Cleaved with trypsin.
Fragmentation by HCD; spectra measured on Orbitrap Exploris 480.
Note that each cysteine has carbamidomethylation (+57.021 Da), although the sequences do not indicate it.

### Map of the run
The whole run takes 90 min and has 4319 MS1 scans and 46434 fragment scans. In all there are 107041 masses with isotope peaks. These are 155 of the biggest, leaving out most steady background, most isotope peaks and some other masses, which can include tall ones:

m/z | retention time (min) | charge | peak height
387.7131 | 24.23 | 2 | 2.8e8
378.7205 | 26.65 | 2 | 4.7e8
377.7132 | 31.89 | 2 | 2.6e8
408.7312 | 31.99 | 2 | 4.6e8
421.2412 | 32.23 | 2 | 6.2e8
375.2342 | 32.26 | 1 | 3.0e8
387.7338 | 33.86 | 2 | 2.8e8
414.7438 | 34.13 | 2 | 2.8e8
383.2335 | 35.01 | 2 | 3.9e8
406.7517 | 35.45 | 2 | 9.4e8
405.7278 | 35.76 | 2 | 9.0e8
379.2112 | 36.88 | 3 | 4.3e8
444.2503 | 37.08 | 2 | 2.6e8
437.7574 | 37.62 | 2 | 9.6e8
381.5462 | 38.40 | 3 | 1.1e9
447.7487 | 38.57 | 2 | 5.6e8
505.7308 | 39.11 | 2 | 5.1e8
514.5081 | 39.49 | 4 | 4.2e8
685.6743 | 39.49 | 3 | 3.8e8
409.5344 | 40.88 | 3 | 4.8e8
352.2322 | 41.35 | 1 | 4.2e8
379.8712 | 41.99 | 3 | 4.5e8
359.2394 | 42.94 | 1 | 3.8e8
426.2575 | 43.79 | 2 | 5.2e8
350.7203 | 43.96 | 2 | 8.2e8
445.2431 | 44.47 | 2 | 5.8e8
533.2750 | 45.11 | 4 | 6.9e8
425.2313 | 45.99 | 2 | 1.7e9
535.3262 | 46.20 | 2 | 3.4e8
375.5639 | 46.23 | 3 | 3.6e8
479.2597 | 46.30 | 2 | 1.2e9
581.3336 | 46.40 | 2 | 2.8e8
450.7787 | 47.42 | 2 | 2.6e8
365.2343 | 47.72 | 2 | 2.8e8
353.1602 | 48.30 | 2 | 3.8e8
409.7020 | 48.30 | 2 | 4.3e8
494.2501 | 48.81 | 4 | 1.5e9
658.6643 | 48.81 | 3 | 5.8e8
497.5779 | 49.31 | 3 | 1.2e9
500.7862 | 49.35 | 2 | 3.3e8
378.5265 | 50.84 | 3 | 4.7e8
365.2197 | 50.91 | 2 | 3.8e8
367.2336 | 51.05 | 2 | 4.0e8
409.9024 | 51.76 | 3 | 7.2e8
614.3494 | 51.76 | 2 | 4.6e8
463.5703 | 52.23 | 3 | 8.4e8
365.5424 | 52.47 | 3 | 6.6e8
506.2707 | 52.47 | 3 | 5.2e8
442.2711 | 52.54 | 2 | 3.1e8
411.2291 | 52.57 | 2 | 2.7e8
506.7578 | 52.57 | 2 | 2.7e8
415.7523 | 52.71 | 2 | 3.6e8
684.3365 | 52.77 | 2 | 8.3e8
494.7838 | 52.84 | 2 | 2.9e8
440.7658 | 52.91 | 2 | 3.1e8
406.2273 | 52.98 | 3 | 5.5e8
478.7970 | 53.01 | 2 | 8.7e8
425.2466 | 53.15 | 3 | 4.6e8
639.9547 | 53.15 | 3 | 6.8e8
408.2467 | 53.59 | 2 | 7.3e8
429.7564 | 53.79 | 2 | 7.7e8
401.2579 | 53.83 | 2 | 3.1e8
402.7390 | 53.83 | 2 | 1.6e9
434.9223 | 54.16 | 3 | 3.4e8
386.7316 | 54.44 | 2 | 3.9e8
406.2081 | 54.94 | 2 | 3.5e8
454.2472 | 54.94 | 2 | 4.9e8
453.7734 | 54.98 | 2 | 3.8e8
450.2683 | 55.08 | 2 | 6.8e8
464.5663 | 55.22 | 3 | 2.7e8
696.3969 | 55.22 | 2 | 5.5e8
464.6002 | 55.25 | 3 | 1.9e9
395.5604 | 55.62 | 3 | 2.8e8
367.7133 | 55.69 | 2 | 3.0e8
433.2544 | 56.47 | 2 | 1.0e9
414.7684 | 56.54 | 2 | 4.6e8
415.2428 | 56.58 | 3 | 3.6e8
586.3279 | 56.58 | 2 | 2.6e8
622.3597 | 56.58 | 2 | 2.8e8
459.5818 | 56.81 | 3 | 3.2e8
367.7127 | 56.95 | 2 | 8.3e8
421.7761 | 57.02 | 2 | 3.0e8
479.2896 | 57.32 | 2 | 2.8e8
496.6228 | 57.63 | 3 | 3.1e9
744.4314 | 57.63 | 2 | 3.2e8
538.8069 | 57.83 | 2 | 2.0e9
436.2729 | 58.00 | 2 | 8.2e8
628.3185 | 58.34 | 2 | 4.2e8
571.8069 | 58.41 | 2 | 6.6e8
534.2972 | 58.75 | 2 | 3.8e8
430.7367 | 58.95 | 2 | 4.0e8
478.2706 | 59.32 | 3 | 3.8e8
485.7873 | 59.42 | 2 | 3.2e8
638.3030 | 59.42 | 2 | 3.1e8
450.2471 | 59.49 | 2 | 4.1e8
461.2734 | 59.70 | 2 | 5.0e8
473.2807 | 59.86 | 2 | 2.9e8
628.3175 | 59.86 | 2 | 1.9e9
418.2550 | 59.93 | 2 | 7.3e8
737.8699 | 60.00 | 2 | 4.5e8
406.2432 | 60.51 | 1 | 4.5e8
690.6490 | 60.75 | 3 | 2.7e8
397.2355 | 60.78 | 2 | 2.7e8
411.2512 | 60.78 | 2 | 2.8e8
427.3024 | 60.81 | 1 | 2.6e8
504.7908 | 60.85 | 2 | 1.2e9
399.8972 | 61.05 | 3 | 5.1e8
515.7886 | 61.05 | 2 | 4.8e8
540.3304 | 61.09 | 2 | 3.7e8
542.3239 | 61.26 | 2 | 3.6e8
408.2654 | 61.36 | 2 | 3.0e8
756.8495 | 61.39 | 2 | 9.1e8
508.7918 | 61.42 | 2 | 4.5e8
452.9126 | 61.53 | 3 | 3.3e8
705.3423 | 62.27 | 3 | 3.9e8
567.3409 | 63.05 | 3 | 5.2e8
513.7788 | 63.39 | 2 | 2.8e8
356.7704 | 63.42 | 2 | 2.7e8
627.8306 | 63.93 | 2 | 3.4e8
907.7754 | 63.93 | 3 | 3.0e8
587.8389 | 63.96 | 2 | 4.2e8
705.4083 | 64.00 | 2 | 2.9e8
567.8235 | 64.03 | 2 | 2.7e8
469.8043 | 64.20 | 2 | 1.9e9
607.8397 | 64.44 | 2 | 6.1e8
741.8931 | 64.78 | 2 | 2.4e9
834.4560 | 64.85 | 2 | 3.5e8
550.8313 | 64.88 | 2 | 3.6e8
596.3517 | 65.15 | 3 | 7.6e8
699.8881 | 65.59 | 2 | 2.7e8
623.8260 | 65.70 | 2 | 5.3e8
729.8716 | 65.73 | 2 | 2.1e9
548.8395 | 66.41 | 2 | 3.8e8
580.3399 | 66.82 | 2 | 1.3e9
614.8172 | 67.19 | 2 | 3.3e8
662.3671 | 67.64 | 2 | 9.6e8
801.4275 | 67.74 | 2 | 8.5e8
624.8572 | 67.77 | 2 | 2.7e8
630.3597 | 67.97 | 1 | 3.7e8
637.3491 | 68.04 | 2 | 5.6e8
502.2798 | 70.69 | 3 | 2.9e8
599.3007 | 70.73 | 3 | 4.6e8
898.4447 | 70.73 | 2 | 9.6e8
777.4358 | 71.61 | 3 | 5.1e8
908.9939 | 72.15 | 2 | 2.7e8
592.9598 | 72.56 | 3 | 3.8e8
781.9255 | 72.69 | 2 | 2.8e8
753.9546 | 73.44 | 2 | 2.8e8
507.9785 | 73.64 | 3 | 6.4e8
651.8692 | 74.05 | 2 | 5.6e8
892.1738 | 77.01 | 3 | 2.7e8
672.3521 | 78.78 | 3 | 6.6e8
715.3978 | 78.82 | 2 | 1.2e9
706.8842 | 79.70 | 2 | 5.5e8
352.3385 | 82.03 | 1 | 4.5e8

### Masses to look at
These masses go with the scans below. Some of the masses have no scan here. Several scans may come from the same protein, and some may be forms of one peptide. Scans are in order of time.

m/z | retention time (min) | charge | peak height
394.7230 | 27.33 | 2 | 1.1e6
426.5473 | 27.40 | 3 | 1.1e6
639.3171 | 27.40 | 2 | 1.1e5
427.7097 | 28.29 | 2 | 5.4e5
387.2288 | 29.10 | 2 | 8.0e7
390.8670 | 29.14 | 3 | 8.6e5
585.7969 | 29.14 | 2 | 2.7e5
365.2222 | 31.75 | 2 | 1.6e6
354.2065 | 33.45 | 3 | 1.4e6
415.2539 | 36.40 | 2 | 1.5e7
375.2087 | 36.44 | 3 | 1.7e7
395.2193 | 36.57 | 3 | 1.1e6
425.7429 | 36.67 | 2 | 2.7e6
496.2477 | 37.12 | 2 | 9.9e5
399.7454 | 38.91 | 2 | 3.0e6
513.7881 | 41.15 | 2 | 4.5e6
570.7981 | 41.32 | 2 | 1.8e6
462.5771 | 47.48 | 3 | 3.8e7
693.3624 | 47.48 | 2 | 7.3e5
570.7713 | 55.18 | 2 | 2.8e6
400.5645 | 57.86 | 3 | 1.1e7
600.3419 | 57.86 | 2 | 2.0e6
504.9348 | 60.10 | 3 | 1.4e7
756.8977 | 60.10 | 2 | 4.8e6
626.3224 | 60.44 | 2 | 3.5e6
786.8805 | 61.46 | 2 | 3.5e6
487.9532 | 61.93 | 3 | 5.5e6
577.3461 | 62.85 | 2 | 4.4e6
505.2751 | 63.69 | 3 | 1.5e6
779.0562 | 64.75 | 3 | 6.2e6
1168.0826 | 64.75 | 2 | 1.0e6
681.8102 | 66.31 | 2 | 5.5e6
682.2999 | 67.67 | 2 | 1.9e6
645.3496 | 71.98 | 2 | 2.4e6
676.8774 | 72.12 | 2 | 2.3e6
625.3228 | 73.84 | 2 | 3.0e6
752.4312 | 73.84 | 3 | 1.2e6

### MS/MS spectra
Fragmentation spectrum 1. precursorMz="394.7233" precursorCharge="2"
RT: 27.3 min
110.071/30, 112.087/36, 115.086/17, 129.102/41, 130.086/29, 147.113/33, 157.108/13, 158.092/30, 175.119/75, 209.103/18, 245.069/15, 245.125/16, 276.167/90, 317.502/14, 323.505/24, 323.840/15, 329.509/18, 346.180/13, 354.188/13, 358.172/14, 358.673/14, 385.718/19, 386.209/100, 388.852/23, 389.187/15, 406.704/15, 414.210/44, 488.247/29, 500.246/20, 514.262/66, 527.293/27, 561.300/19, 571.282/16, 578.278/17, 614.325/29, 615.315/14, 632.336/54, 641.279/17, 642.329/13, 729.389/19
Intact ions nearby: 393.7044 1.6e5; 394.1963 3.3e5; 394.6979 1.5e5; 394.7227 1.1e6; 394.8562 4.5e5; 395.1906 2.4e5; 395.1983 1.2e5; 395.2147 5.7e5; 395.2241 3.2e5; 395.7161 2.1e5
Marked peaks: immonium R-NH3 = 112.087 | y1-H2O = 157.108 | y1-NH3 = 158.092 | y1 = 175.119 | y2-NH3 = 245.125 | prec-H2O 2+ = 385.718 | prec-NH3 2+ = 386.209 | b4 = 414.210 | b5 = 527.293 | y5 = 561.300 | b6 = 614.325 | y6-NH3 = 615.315 | y6 = 632.336
Leading candidate: RAGELSR (almost certain)

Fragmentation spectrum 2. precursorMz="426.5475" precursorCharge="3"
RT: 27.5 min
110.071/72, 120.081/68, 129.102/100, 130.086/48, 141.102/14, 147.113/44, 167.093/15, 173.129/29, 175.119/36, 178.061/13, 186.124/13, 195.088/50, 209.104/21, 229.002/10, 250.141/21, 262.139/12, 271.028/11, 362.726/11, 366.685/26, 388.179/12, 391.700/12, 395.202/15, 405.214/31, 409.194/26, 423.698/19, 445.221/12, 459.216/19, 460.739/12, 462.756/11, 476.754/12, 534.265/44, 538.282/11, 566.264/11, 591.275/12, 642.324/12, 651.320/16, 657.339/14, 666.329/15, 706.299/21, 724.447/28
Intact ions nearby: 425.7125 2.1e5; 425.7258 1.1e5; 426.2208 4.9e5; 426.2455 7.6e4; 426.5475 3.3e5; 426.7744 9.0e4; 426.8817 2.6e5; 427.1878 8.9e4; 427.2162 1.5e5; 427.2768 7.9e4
Marked peaks: y1-H2O = 129.102 | y1-NH3 = 130.086 | y1 = 147.113 | b4 2+ = 250.141 | y2 = 262.139 | b6 2+ = 388.179 | prec-CH4SO 3+ = 405.214 | b7 2+ = 423.698 | b8 2+ = 459.216 | b10 2+ = 566.264
Leading candidate: RRADEM(+15.99)AAVDK (almost certain)

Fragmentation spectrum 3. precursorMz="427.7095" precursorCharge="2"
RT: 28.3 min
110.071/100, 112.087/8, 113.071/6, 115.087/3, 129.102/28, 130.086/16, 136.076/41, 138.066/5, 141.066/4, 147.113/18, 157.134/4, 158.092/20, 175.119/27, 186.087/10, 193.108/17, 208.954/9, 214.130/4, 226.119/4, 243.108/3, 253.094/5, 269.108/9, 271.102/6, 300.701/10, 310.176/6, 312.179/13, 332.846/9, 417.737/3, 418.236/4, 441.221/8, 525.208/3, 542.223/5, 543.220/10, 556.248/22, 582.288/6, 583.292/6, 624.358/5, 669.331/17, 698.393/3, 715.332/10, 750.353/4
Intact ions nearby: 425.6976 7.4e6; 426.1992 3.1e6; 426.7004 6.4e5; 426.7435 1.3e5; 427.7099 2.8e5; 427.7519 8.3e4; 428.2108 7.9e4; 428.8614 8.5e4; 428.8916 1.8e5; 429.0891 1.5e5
Marked peaks: immonium H = 110.071 | immonium R-NH3 = 112.087 | a2 = 158.092 | y1 = 175.119 | b2 = 186.087 | y2 = 312.179 | y3 = 441.221 | y4 = 556.248 | y5 = 669.331
Leading candidate: NAIDEHR (almost certain)

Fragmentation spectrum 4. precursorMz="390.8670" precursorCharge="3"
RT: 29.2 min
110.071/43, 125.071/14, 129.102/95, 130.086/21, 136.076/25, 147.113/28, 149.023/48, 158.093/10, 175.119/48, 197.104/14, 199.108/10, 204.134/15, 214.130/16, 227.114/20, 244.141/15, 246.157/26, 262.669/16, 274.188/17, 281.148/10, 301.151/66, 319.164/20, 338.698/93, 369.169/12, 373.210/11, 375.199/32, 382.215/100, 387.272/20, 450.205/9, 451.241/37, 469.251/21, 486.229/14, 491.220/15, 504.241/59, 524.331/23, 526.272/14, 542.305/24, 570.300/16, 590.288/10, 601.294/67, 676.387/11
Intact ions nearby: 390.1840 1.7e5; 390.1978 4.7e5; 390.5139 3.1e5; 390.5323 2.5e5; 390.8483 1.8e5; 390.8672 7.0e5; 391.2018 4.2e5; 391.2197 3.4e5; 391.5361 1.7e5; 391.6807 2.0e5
Marked peaks: y1-NH3 = 158.093 | y1 = 175.119 | b2-NH3 = 197.104 | int TP = 199.108 | b2 = 214.130 | y2 = 246.157 | y5 2+ = 301.151 | y3 = 375.199 | b5-H2O = 451.241 | b5 = 469.251 | y4-H2O = 486.229 | y4 = 504.241 | a6 = 542.305 | b6 = 570.300 | y5 = 601.294
Leading candidate: GRPASTPEEAR (almost certain)

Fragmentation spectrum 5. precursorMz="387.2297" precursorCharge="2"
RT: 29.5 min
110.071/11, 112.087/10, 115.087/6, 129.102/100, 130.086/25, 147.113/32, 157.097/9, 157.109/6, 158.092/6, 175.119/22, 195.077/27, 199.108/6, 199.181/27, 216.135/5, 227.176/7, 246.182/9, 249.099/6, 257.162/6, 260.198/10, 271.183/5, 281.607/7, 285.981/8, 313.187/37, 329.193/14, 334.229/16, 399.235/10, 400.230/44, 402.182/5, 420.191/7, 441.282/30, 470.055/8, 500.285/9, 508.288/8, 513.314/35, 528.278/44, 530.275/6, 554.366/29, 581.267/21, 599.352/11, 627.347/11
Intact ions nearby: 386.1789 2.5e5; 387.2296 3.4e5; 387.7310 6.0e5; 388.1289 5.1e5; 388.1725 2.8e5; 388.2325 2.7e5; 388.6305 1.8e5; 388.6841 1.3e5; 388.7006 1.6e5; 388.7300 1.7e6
Marked peaks: y1-H2O = 129.102 | y1-NH3 = 130.086 | y1 = 147.113 | y2 = 246.182 | b4 = 399.235 | a5 = 500.285 | b5 = 528.278 | a6 = 599.352 | b6 = 627.347
Leading candidate: KVNGEVK (more likely than not)

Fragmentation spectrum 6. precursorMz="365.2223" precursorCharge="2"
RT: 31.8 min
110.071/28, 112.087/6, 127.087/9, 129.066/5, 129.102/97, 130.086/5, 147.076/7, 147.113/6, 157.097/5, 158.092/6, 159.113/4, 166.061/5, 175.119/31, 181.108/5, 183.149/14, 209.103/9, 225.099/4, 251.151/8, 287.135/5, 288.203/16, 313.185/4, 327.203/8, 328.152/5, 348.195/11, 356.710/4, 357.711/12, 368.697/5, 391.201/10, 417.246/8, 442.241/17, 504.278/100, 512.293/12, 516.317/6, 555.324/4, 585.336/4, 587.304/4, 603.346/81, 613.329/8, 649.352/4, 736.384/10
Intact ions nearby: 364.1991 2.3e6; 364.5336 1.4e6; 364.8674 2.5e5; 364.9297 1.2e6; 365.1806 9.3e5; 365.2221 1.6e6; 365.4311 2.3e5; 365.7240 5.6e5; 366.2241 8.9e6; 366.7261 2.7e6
Marked peaks: none made
Leading candidate: not identified

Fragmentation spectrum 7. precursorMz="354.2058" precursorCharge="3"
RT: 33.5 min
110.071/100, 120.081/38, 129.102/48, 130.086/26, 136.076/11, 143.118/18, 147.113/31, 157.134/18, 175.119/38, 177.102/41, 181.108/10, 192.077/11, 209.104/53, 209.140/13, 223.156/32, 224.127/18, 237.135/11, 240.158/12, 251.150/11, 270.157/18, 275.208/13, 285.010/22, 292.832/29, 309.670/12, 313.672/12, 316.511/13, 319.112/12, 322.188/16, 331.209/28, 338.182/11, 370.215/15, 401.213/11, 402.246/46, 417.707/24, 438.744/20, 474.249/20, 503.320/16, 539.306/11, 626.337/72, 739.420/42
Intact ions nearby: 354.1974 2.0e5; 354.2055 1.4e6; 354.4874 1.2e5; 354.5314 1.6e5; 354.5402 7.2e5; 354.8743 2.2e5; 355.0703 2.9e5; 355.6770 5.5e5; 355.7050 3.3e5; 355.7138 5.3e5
Marked peaks: immonium H = 110.071 | a2 = 157.134 | y1 = 175.119 | int AH-CO = 181.108 | int AH = 209.104 | int HI-CO = 223.156 | int HI = 251.150 | y5 2+ = 270.157 | y8 3+ = 292.832 | y6 2+ = 313.672 | y9 3+ = 316.511 | b3 = 322.188 | y3 = 331.209 | int HIS = 338.182 | y7 2+ = 370.215 | y4 = 402.246 | y8 2+ = 438.744 | y5 = 539.306 | y6 = 626.337 | y7 = 739.420
Leading candidate: LAHISHAGVR (almost certain)

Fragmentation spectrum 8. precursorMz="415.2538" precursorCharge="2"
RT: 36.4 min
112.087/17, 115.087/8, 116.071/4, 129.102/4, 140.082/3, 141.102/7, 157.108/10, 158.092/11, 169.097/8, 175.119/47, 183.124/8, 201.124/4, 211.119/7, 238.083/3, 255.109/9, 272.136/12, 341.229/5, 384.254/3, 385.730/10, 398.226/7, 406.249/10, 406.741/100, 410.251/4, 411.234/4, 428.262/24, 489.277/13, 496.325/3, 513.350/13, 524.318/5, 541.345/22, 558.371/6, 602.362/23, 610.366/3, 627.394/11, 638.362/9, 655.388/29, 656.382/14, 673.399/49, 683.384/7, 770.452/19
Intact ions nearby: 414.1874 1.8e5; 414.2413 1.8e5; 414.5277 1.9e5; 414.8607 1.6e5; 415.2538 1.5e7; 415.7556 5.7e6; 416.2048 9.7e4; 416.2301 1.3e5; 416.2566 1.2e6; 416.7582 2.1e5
Marked peaks: immonium R-NH3 = 112.087 | y1-H2O = 157.108 | y1-NH3 = 158.092 | y1 = 175.119 | b3 = 341.229 | prec-H2O 2+ = 406.249 | prec-NH3 2+ = 406.741 | b4-H2O = 410.251 | b4-NH3 = 411.234 | b4 = 428.262 | y4 = 489.277 | a6 = 627.394 | b6-NH3 = 638.362 | b6 = 655.388 | y6 = 673.399
Leading candidate: RIASQVR (about even)

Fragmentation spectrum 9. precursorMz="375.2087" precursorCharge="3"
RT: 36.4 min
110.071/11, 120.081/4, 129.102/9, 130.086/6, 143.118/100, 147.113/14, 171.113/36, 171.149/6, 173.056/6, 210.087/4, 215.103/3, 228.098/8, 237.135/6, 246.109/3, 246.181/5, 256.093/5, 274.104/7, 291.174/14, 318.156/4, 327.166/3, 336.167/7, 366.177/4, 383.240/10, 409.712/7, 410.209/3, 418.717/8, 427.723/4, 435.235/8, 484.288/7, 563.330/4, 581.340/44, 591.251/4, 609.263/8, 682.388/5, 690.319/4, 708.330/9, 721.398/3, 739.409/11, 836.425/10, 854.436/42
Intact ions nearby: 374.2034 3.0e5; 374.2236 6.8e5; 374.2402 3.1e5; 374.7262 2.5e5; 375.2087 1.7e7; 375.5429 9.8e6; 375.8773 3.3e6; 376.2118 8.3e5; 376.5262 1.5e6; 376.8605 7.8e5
Marked peaks: none made
Leading candidate: no confident match

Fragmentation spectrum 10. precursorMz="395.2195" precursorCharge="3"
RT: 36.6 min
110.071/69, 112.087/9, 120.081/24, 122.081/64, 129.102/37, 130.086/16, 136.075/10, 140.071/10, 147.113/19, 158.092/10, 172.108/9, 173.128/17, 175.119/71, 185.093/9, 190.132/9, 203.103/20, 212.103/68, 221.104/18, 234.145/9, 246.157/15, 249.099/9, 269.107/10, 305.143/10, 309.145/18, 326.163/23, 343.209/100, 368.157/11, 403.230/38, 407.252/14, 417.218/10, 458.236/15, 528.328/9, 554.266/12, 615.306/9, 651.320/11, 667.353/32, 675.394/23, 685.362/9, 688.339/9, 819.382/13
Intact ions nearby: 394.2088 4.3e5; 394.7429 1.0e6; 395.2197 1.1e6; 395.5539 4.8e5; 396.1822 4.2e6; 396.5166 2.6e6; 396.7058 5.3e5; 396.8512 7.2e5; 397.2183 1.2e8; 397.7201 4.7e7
Marked peaks: immonium H = 110.071 | immonium R-NH3 = 112.087 | y1-H2O = 129.102 | y1-NH3 = 130.086 | y1 = 147.113 | y2 = 234.145 | b5 2+ = 326.163 | b3 = 407.252 | b7-H2O 2+ = 417.218 | b5 = 651.320
Leading candidate: RIHEDLSVSK (more likely than not)

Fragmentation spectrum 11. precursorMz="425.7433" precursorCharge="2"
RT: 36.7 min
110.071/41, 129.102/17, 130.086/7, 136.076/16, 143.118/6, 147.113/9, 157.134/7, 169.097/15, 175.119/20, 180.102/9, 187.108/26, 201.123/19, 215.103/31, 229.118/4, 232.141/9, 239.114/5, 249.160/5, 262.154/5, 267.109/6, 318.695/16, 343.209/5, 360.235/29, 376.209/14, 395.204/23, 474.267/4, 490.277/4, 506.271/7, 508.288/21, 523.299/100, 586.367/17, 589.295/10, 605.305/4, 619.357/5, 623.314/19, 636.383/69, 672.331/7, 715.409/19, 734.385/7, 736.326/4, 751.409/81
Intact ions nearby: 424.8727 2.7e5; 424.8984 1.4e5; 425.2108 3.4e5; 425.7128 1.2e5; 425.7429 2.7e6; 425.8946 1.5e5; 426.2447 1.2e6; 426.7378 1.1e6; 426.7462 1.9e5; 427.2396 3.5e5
Marked peaks: y1-H2O = 129.102 | y1-NH3 = 130.086 | immonium Y = 136.076 | y1 = 147.113 | a2 = 187.108 | int DI-CO = 201.123 | b2 = 215.103 | int DI = 229.118 | y4 2+ = 262.154 | y5 2+ = 318.695 | y3-NH3 = 343.209 | y3 = 360.235 | y6 2+ = 376.209 | int IYGR = 490.277 | y4-NH3 = 506.271 | y4 = 523.299 | y5-NH3 = 619.357 | y5 = 636.383 | y6-NH3 = 734.385 | y6 = 751.409
Leading candidate: VDIYGRK (highly likely)

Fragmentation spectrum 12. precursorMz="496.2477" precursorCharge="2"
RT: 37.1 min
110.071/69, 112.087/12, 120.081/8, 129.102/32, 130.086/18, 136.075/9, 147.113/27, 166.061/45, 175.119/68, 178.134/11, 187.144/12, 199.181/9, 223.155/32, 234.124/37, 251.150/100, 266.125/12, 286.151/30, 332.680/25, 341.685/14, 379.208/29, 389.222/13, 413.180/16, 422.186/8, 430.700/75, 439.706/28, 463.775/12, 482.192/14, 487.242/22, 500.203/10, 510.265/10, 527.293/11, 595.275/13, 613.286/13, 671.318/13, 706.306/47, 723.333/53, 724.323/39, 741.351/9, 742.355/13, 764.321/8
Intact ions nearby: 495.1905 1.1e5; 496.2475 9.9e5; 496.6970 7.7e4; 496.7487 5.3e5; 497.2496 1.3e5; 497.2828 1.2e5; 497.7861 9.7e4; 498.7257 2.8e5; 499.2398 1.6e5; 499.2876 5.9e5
Marked peaks: immonium H = 110.071 | immonium R-NH3 = 112.087 | y1 = 175.119 | a2 = 223.155 | b2 = 251.150 | b3 = 379.208 | prec-H2O 2+ = 487.242 | y4-H2O = 595.275 | y4 = 613.286 | y5-H2O = 723.333 | y5-NH3 = 724.323 | y5 = 741.351
Leading candidate: HLQDWHR (more likely than not) / LHQDWHR (less likely)
These differ by one swap of neighbours.

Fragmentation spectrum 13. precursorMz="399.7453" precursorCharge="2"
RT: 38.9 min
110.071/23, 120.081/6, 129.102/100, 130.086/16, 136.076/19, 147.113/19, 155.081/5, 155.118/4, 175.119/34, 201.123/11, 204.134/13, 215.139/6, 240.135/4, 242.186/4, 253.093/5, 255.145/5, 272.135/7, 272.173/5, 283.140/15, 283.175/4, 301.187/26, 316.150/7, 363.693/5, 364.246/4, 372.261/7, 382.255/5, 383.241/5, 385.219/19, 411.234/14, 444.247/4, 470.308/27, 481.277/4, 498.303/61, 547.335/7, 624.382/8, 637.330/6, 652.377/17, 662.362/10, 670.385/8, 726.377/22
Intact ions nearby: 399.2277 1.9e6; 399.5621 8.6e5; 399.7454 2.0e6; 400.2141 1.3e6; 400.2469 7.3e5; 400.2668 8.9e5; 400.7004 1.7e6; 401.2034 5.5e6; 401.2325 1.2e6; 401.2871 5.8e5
Marked peaks: y1-H2O = 129.102 | y1-NH3 = 130.086 | y1 = 147.113 | y2 = 204.134 | b2 = 272.135 | y3-H2O = 283.175 | y3 = 301.187 | b3 = 385.219 | a4 = 470.308 | b4-NH3 = 481.277 | b4 = 498.303 | a6 = 624.382 | b6 = 652.377
Leading candidate: RDILPGK (almost certain)

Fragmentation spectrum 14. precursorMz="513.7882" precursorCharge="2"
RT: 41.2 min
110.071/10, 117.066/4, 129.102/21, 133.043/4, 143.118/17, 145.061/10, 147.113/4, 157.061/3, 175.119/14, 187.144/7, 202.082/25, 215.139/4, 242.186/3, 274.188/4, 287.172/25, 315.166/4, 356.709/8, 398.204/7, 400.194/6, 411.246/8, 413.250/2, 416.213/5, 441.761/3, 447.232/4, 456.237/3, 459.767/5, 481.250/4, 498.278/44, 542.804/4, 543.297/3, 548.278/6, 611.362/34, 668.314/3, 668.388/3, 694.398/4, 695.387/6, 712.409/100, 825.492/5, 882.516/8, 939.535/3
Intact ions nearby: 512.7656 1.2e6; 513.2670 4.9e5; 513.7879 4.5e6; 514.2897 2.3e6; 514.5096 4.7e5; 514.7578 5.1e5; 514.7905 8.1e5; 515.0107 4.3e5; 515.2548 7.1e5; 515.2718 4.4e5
Marked peaks: immonium H = 110.071 | a2 = 117.066 | b2 = 145.061 | y1 = 175.119 | int IT-CO = 187.144 | b3 = 202.082 | int IT = 215.139 | y2 = 274.188 | a4 = 287.172 | b4 = 315.166 | y6 2+ = 356.709 | b5-H2O = 398.204 | y3 = 411.246 | y7 2+ = 413.250 | b5 = 416.213 | y8 2+ = 441.761 | y4-NH3 = 481.250 | y4 = 498.278 | y5 = 611.362 | y6-H2O = 694.398 | y6-NH3 = 695.387 | y6 = 712.409 | y7 = 825.492 | y8 = 882.516 | y9 = 939.535
Leading candidate: SGGITISHVR (almost certain)

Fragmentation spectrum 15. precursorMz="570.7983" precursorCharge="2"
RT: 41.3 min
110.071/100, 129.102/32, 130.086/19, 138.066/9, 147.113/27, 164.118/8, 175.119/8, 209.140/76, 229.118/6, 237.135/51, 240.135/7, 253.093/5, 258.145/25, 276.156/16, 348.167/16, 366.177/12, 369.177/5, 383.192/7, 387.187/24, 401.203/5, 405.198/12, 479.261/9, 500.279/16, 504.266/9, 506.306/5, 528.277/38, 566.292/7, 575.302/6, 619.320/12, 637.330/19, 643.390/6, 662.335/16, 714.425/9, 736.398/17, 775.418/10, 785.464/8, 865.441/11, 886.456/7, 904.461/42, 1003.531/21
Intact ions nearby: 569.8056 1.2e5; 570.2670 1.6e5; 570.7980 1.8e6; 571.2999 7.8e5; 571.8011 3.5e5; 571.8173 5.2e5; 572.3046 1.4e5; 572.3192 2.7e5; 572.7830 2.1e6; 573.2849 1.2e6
Marked peaks: immonium H = 110.071 | y1-H2O = 129.102 | y1-NH3 = 130.086 | y1 = 147.113 | a2 = 209.140 | int VE = 229.118 | b2 = 237.135 | y2-H2O = 258.145 | y2 = 276.156 | b3-H2O = 348.167 | b3 = 366.177 | y3-H2O = 387.187 | int EISA = 401.203 | y3 = 405.198 | b4 = 479.261 | y4 = 504.266 | b5 = 566.292 | y5 = 575.302 | b6-H2O = 619.320 | b6 = 637.330 | y6 = 662.335 | b7 = 736.398 | y7 = 775.418 | b8 = 865.441 | y8-H2O = 886.456 | y8 = 904.461 | y9 = 1003.531
Leading candidate: HVEISAVEEK (almost certain)

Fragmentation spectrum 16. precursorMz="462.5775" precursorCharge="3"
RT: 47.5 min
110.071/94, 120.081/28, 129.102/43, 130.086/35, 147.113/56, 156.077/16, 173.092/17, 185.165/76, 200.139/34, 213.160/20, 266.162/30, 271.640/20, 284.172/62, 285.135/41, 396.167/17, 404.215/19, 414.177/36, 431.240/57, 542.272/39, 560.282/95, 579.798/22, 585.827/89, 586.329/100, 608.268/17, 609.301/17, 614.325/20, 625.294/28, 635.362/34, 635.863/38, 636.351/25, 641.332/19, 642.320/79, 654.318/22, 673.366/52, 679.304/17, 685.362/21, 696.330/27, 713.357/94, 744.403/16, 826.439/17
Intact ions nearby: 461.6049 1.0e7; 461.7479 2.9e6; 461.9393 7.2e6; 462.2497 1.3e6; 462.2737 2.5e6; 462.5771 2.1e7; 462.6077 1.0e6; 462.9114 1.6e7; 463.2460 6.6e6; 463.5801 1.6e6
Marked peaks: immonium H = 110.071 | immonium F = 120.081 | y1-H2O = 129.102 | y1-NH3 = 130.086 | y1 = 147.113 | a2 = 200.139 | y2-H2O = 266.162 | y4-H2O 2+ = 271.640 | y2 = 284.172 | int FH = 285.135 | int EFH-H2O = 396.167 | int EFH = 414.177 | y3 = 431.240 | y4-H2O = 542.272 | y4 = 560.282 | y9 2+ = 579.798 | a5 = 614.325 | b5-NH3 = 625.294 | b5 = 642.320 | y5 = 673.366 | a6 = 685.362 | b6-NH3 = 696.330 | b6 = 713.357 | y6 = 744.403 | b7 = 826.439
Leading candidate: NLREEALEFHK (almost certain)

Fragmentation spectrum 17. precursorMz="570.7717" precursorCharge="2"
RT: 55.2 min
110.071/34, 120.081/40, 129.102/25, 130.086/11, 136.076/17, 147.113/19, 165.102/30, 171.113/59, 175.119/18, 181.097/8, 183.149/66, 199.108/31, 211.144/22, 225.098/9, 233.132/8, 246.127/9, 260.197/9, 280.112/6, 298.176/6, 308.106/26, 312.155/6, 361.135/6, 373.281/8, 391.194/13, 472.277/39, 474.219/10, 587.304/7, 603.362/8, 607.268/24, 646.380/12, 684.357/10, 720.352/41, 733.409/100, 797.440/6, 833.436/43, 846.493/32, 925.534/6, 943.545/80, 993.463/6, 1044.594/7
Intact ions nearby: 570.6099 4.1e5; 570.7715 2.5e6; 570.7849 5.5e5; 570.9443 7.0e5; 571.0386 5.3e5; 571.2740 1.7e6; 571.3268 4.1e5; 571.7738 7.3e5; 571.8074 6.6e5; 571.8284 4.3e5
Marked peaks: immonium F = 120.081 | y1 = 175.119 | a2 = 280.112 | b2 = 308.106 | y3 = 391.194 | y5 = 607.268 | y6 = 720.352 | y7 = 833.436 | y8 = 993.463
Leading candidate: FCIITDTDR (almost certain)

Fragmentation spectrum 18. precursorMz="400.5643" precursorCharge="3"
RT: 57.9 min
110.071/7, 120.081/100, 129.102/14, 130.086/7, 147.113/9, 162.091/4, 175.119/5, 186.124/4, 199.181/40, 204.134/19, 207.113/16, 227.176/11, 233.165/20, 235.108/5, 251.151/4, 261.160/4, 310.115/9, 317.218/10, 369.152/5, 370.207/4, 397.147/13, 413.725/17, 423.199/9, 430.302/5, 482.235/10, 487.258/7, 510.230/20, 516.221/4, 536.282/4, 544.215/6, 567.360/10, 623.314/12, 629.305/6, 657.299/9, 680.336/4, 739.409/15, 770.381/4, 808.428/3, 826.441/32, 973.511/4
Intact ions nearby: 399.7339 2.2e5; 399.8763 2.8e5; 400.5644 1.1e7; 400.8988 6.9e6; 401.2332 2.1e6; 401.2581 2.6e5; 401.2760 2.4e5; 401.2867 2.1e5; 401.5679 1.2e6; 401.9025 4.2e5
Marked peaks: immonium H = 110.071 | immonium F = 120.081 | y1-H2O = 129.102 | y1-NH3 = 130.086 | y1 = 147.113 | y2-H2O = 186.124 | a2 = 199.181 | y2 = 204.134 | int FS-CO = 207.113 | b2 = 227.176 | int LF-CO = 233.165 | int FS = 235.108 | int HI = 251.151 | int LF = 261.160 | int GDH = 310.115 | y3 = 317.218 | y7 2+ = 370.207 | int SGDH = 397.147 | y8 2+ = 413.725 | int GDHI = 423.199 | y4 = 430.302 | y9 2+ = 487.258 | y5 = 567.360 | y7 = 739.409 | b7 = 770.381 | y8-H2O = 808.428 | y8 = 826.441 | y9 = 973.511
Leading candidate: ILFSGDHILGK (almost certain)

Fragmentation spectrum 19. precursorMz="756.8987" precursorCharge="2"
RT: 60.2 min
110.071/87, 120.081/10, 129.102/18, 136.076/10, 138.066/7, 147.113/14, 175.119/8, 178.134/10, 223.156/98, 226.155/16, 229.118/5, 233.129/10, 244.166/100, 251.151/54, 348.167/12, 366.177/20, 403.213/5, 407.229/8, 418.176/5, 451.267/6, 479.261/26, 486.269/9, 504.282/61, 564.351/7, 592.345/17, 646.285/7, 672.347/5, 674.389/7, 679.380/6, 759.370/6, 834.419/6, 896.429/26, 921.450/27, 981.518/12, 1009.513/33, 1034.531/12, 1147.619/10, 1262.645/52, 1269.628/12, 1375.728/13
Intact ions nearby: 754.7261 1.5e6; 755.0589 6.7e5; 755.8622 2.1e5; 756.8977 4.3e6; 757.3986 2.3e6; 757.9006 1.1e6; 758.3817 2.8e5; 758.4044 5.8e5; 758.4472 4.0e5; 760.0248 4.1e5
Marked peaks: immonium H = 110.071 | y1-H2O = 129.102 | immonium Y = 136.076 | y1 = 147.113 | a2 = 223.156 | y2-H2O = 226.155 | int ID = 229.118 | y2 = 244.166 | b2 = 251.151 | b3-H2O = 348.167 | b3 = 366.177 | y3 = 407.229 | int ISCG = 418.176 | a4 = 451.267 | b4 = 479.261 | y4-H2O = 486.269 | y4 = 504.282 | a5 = 564.351 | b5 = 592.345 | y6 = 674.389 | b6 = 679.380 | y7 = 834.419 | b8 = 896.429 | y8 = 921.450 | a9 = 981.518 | b9 = 1009.513 | y9 = 1034.531 | y10 = 1147.619 | y11 = 1262.645 | b11 = 1269.628 | y12 = 1375.728
Leading candidate: HIDLISCGLPYPK (almost certain)

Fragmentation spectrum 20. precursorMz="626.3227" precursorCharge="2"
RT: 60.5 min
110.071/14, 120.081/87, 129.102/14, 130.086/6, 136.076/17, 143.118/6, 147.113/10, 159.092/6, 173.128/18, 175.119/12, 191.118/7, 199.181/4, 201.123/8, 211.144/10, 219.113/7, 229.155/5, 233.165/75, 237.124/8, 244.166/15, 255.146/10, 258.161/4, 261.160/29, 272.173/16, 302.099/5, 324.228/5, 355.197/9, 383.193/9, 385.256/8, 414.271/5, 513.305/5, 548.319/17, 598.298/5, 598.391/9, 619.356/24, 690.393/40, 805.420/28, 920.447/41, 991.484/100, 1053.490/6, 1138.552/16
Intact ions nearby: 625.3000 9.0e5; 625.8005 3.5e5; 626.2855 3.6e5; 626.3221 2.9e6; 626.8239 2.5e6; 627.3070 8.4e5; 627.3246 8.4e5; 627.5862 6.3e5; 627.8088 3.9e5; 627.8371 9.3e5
Marked peaks: immonium F = 120.081 | immonium Y = 136.076 | y1 = 175.119 | int FA-CO = 191.118 | int LP = 211.144 | int FA = 219.113 | a2 = 233.165 | y2-NH3 = 255.146 | b2 = 261.160 | y2 = 272.173 | int ADD = 302.099 | y3 = 385.256 | y4 = 548.319 | y5 = 619.356 | y6 = 690.393 | y7 = 805.420 | y8 = 920.447 | y9 = 991.484 | y10 = 1138.552
Leading candidate: LFADDAAYLPR (almost certain)

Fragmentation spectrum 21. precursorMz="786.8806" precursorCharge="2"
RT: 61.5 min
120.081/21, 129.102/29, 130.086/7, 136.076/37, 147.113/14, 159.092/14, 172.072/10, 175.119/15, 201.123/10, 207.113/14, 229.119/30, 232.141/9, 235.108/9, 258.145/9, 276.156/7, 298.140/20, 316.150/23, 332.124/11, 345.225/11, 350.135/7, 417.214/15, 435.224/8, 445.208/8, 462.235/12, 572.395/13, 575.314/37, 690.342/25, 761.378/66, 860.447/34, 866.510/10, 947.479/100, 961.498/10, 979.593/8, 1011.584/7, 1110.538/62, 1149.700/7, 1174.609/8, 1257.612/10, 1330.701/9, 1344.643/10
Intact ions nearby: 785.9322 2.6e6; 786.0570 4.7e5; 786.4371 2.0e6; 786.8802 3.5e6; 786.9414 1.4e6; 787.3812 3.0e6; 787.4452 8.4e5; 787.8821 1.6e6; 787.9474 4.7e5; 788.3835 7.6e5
Marked peaks: immonium F = 120.081 | immonium Y = 136.076 | y1 = 175.119 | a2 = 201.123 | int SF-CO = 207.113 | b2 = 229.119 | y2 = 232.141 | int SF = 235.108 | int SVA = 258.145 | b3-H2O = 298.140 | b3 = 316.150 | int DSF-H2O = 332.124 | y3 = 345.225 | int DSF = 350.135 | b4-H2O = 445.208 | y5 = 575.314 | y6 = 690.342 | y7 = 761.378 | y8 = 860.447 | y9 = 947.479 | y10 = 1110.538 | y11 = 1257.612 | y12 = 1344.643
Leading candidate: LDSFYSVADTEIGR (almost certain)

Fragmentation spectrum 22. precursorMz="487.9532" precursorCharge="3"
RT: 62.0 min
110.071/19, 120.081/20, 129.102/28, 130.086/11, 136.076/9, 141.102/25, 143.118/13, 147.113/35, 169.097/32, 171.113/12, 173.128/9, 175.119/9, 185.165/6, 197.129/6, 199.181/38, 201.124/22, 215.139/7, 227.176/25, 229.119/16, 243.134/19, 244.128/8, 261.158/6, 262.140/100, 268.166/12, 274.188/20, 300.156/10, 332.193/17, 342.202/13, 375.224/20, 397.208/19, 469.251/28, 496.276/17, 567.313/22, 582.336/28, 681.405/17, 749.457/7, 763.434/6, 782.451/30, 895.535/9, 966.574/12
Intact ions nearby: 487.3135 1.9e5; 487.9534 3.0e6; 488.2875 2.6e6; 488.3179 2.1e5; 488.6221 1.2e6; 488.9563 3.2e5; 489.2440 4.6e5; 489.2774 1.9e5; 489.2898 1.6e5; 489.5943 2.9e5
Marked peaks: immonium H = 110.071 | y1-H2O = 129.102 | y1-NH3 = 130.086 | a2 = 141.102 | int AV-CO = 143.118 | y1 = 147.113 | b2 = 169.097 | int AV = 171.113 | int TV-CO = 173.128 | int LT-H2O = 197.129 | int TV = 201.124 | int LT = 215.139 | int VE = 229.119 | y3-NH3 = 244.128 | y3 = 261.158 | b3 = 268.166 | int AVE = 300.156 | y4 = 332.193 | b4 = 397.208 | y5 = 469.251 | b5 = 496.276 | b6 = 567.313 | y6 = 582.336 | y7 = 681.405 | b8-H2O = 763.434 | y8 = 782.451 | y9 = 895.535 | y10 = 966.574
Leading candidate: PAVEVALTVLHAGGK (almost certain)

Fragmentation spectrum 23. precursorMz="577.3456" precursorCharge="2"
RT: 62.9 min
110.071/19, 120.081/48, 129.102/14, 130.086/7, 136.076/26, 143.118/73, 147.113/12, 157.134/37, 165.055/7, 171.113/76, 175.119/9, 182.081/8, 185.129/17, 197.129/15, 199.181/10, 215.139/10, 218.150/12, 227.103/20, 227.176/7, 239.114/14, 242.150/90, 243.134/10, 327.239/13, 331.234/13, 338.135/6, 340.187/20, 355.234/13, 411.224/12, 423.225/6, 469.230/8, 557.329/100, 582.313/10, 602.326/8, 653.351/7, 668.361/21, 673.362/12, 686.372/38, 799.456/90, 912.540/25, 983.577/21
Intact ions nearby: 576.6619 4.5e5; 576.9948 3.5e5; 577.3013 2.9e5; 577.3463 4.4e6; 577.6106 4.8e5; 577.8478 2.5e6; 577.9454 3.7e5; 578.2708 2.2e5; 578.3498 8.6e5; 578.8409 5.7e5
Marked peaks: y1-H2O = 129.102 | y1-NH3 = 130.086 | a2 = 143.118 | y1 = 147.113 | int LA-CO = 157.134 | b2 = 171.113 | int LA = 185.129 | int IL-CO = 199.181 | int LE-CO = 215.139 | y2 = 218.150 | int EP = 227.103 | int IL = 227.176 | b3 = 242.150 | int LE = 243.134 | a4 = 327.239 | y3 = 331.234 | int LEP = 340.187 | b4 = 355.234 | int PEIA = 411.224 | int LEPE = 469.230 | y5 = 557.329 | y6-H2O = 668.361 | y6 = 686.372 | y7 = 799.456 | y8 = 912.540 | y9 = 983.577
Leading candidate: GLAILEPEIAK (almost certain)

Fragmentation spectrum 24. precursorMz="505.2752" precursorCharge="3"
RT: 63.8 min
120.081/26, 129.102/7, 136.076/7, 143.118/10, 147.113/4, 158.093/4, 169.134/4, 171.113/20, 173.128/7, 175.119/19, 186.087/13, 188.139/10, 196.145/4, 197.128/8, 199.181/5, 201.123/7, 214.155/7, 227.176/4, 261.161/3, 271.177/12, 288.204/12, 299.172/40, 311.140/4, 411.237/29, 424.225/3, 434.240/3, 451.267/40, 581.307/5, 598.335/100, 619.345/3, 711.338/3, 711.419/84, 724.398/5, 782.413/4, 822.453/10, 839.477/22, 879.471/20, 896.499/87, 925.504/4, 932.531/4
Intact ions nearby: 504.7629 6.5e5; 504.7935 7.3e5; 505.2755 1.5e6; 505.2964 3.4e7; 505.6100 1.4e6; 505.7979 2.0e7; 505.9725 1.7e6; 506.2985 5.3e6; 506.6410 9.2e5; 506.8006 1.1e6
Marked peaks: b2-NH3 2+ = 120.081 | y1-NH3 = 158.093 | y1 = 175.119 | b6 = 724.398
Leading candidate: RVEPLELEELMR (about even)
Apparently also in the isolation window: LGQLFYLR, charge 2, m/z 505.30; its peaks: b2 = 171.113 | y2 = 288.204 | b3 = 299.172 | y3 = 451.267 | y4 = 598.335 | y5 = 711.419 | y6 = 839.477 | y7 = 896.499

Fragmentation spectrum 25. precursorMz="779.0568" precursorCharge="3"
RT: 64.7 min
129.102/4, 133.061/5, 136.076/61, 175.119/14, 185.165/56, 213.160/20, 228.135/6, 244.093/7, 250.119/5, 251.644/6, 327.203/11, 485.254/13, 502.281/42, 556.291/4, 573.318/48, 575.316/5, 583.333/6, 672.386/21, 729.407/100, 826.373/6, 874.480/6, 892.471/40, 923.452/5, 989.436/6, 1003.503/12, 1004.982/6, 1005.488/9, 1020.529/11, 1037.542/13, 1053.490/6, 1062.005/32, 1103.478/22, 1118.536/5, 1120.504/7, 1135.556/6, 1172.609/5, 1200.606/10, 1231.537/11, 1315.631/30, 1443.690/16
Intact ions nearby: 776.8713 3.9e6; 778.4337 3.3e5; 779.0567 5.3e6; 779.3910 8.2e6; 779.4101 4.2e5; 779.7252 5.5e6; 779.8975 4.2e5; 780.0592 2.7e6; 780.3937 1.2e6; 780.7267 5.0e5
Marked peaks: immonium Y = 136.076 | y1 = 175.119 | a2 = 185.165 | b2 = 213.160 | int IN = 228.135 | int DQ = 244.093 | y4 2+ = 251.644 | b3 = 327.203 | y4-NH3 = 485.254 | y4 = 502.281 | y5-NH3 = 556.291 | y5 = 573.318 | y6 = 672.386 | y7 = 729.407 | b7 = 874.480 | y8 = 892.471 | y15 2+ = 923.452 | y9-NH3 = 1003.503 | y16 2+ = 1004.982 | y16 2+ isotope = 1005.488 | y9 = 1020.529 | b8 = 1037.542 | y17-NH3 2+ = 1053.490 | y17 2+ = 1062.005 | y10 = 1135.556 | a9 = 1172.609 | b9 = 1200.606 | b10 = 1315.631 | b11 = 1443.690
Leading candidate: VINYLRDYYDQYGVAPMVR (almost certain)

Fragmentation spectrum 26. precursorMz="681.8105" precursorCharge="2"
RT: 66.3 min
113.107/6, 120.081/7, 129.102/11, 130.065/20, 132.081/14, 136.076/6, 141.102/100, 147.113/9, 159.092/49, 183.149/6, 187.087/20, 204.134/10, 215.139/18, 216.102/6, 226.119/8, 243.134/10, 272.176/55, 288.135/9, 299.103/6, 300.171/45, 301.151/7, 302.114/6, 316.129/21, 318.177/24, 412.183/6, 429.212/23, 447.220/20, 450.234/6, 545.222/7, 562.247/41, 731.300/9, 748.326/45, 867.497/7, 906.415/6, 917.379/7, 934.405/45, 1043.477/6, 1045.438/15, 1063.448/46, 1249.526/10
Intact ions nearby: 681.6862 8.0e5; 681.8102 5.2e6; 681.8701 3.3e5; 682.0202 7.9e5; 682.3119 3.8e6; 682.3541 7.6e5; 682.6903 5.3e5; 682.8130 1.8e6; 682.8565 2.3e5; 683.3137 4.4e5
Marked peaks: y1-H2O = 129.102 | y1 = 147.113 | immonium W = 159.092 | y2 = 204.134 | a2 = 272.176 | int WE-CO = 288.135 | b2 = 300.171 | y3-NH3 = 301.151 | int WD = 302.114 | int WE = 316.129 | y3 = 318.177 | b3 = 429.212 | y4 = 447.220 | y5-NH3 = 545.222 | y5 = 562.247 | y6-NH3 = 731.300 | y6 = 748.326 | y7-NH3 = 917.379 | y7 = 934.405 | b7 = 1045.438 | y8 = 1063.448 | y9 = 1249.526
Leading candidate: IWEWWDENGK (almost certain)

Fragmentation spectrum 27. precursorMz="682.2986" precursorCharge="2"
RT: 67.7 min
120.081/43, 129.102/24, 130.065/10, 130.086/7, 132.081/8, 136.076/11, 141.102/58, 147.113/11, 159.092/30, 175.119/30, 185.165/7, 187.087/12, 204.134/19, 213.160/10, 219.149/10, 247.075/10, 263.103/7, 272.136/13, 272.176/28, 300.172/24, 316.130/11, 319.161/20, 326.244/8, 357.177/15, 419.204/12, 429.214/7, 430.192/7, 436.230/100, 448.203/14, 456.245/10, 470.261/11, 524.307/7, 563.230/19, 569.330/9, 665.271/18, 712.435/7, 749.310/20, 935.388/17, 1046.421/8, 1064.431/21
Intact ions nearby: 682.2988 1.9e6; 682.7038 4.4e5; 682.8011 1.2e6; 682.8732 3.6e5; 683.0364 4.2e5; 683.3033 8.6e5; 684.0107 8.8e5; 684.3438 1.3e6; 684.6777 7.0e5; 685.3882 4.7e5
Relative to scan 26, this peptide measures about 0.98 Da heavier. The peaks in common include that scan's b2, b3, y1 and y2. Moved by the same mass: that scan's y3 to 319.161, y4 to 448.203, y5 to 563.230, y6 to 749.310, y7 to 935.388.
Marked peaks: y1-H2O = 129.102 | y1-NH3 = 130.086 | y1 = 147.113 | immonium W = 159.092 | y2 = 204.134 | a2 = 272.176 | b2 = 300.172 | y3 = 319.161 | b3 = 429.214 | y4-H2O = 430.192 | y4 = 448.203 | y5 = 563.230 | y6 = 749.310 | y7 = 935.388 | y8-H2O = 1046.421 | y8 = 1064.431
Leading candidate: IWEWWDEN(+0.98)GK (almost certain)

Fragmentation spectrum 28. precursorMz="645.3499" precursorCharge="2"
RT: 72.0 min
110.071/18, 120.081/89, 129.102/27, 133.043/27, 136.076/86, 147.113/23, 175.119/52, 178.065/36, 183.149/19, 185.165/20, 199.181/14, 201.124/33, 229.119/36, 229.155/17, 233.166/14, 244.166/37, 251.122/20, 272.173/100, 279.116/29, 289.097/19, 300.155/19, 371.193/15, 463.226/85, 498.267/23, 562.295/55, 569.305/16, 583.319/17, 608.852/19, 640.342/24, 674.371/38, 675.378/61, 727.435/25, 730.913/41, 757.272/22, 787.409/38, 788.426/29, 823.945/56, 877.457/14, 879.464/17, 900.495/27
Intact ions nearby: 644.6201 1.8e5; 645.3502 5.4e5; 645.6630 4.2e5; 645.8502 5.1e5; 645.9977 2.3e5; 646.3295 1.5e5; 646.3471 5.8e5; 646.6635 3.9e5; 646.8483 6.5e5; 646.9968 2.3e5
Marked peaks: immonium F = 120.081 | y1 = 175.119 | a2 = 201.124 | b2 = 229.119 | y2 = 272.173 | int DIA = 300.155 | y5 = 583.319 | y7 = 877.457
Leading candidate: IDIAFFPVDPR (highly likely)
Apparently also in the isolation window: MFILFAAPPER, charge 2, m/z 646.35; its peaks: b2 = 279.116 | y4 = 498.267 | y5 = 569.305 | y6 = 640.342 | y7 = 787.409 | y8 = 900.495

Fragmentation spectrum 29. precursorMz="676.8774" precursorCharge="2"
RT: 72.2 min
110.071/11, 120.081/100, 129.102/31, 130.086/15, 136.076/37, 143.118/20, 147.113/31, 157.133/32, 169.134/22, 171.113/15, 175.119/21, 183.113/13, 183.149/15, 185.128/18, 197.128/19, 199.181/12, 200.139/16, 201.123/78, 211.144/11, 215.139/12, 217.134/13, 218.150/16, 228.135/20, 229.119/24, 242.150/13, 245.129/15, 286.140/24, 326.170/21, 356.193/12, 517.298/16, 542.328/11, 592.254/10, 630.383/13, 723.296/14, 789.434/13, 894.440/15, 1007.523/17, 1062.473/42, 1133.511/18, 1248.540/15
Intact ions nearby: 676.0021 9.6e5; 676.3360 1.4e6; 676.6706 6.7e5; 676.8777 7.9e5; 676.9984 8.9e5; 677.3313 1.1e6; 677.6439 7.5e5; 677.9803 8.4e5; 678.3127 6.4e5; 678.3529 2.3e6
Marked peaks: immonium F = 120.081 | y1-H2O = 129.102 | y1-NH3 = 130.086 | immonium Y = 136.076 | y1 = 147.113 | a2 = 157.133 | b2 = 185.128 | y4 = 517.298 | y5 = 630.383
Leading candidate: ALFDYLILQEK (highly likely)

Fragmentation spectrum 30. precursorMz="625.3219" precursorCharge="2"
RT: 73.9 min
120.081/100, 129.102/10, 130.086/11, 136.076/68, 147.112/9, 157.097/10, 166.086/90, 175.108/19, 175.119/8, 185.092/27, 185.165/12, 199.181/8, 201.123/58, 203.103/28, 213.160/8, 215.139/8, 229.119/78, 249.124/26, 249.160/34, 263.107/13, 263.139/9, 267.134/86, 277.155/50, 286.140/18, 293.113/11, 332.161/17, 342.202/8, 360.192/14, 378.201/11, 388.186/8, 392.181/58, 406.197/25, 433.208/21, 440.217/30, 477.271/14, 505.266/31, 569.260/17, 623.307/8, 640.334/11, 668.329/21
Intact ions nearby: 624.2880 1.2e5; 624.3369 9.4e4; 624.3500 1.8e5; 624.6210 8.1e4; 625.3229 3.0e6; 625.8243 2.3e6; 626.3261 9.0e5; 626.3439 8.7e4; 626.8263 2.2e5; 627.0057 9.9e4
Marked peaks: immonium F = 120.081 | immonium Y = 136.076 | y1 = 166.086 | int TT-CO = 175.108 | int TT-H2O = 185.092 | a2 = 201.123 | int TT = 203.103 | int IT = 215.139 | b2 = 229.119 | y2-H2O = 249.124 | int YL-CO = 249.160 | y2 = 267.134 | int YL = 277.155 | int EY = 293.113 | int YIT-H2O = 360.192 | int YIT = 378.201 | int EYL-H2O = 388.186 | b3 = 392.181 | int EYL = 406.197 | int YLY = 440.217 | a4 = 477.271 | b4 = 505.266 | int EYLY = 569.260 | a5 = 640.334 | b5 = 668.329
Leading candidate: VEYLYITTTF (almost certain)

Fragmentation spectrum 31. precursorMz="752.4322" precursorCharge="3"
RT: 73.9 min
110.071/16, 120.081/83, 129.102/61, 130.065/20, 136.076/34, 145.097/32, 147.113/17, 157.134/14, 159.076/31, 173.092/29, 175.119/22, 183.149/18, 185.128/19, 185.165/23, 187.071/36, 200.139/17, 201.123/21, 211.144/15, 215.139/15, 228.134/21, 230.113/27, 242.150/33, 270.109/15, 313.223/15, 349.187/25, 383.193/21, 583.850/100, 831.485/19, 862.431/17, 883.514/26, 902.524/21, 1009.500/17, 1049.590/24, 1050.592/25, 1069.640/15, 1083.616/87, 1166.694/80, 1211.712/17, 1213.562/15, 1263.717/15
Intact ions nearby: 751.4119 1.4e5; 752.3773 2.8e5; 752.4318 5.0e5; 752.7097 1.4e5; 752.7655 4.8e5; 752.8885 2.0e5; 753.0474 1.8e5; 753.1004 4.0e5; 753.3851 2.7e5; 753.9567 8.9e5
Marked peaks: immonium F = 120.081 | a2 = 145.097 | b2 = 173.092 | y1 = 175.119 | int IGG = 228.134 | b3 = 230.113 | y17 2+ = 883.514 | y10 = 1083.616 | y11 = 1211.712
Leading candidate: TAGFIGGLLDVKPILNITAEGR (highly likely)
Apparently also in the isolation window: GEETSTNAMATLFAWTGALRK, charge 3, m/z 752.38; its peaks: y1 = 147.113 | b2 = 187.071 | y7 = 831.485 | y8 = 902.524 | y9 = 1049.590 | y11 = 1263.717

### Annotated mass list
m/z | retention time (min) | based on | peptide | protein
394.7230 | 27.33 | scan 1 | RAGELSR | -
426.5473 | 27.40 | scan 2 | RRADEM(+15.99)AAVDK | -
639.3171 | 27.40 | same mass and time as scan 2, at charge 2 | RRADEM(+15.99)AAVDK | -
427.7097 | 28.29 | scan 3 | NAIDEHR | -
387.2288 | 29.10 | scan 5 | KVNGEVK (uncertain) | -
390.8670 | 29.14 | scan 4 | GRPASTPEEAR | -
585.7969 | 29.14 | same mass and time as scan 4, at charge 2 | GRPASTPEEAR | -
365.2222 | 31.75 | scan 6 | unassigned | -
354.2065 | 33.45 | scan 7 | LAHISHAGVR | -
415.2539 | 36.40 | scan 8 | RIASQVR (uncertain) | -
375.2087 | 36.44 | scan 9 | unassigned | -
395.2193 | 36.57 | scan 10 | RIHEDLSVSK (uncertain) | prs, if the peptide is right
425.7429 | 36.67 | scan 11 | VDIYGRK | -
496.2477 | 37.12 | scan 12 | HLQDWHR (uncertain) | -
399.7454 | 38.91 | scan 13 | RDILPGK | -
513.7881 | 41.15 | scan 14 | SGGITISHVR | -
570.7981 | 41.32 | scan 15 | HVEISAVEEK | -
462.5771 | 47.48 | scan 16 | NLREEALEFHK | -
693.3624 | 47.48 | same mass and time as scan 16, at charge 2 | NLREEALEFHK | -
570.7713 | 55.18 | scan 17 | FCIITDTDR | -
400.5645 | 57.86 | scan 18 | ILFSGDHILGK | -
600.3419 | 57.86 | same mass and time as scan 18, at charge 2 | ILFSGDHILGK | -
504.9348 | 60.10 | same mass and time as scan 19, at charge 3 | HIDLISCGLPYPK | -
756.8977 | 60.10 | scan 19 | HIDLISCGLPYPK | -
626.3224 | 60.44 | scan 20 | LFADDAAYLPR | -
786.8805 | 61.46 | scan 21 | LDSFYSVADTEIGR | -
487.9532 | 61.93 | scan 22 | PAVEVALTVLHAGGK | -
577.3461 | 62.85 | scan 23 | GLAILEPEIAK | -
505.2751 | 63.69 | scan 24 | RVEPLELEELMR (uncertain) | -
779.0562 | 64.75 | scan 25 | VINYLRDYYDQYGVAPMVR | -
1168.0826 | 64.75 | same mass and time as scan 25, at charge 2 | VINYLRDYYDQYGVAPMVR | -
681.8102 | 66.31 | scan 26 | IWEWWDENGK | -
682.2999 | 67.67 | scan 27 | IWEWWDEN(+0.98)GK | -
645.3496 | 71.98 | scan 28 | IDIAFFPVDPR | -
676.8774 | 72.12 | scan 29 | ALFDYLILQEK | -
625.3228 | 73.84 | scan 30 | VEYLYITTTF | -
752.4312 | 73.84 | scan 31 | TAGFIGGLLDVKPILNITAEGR | -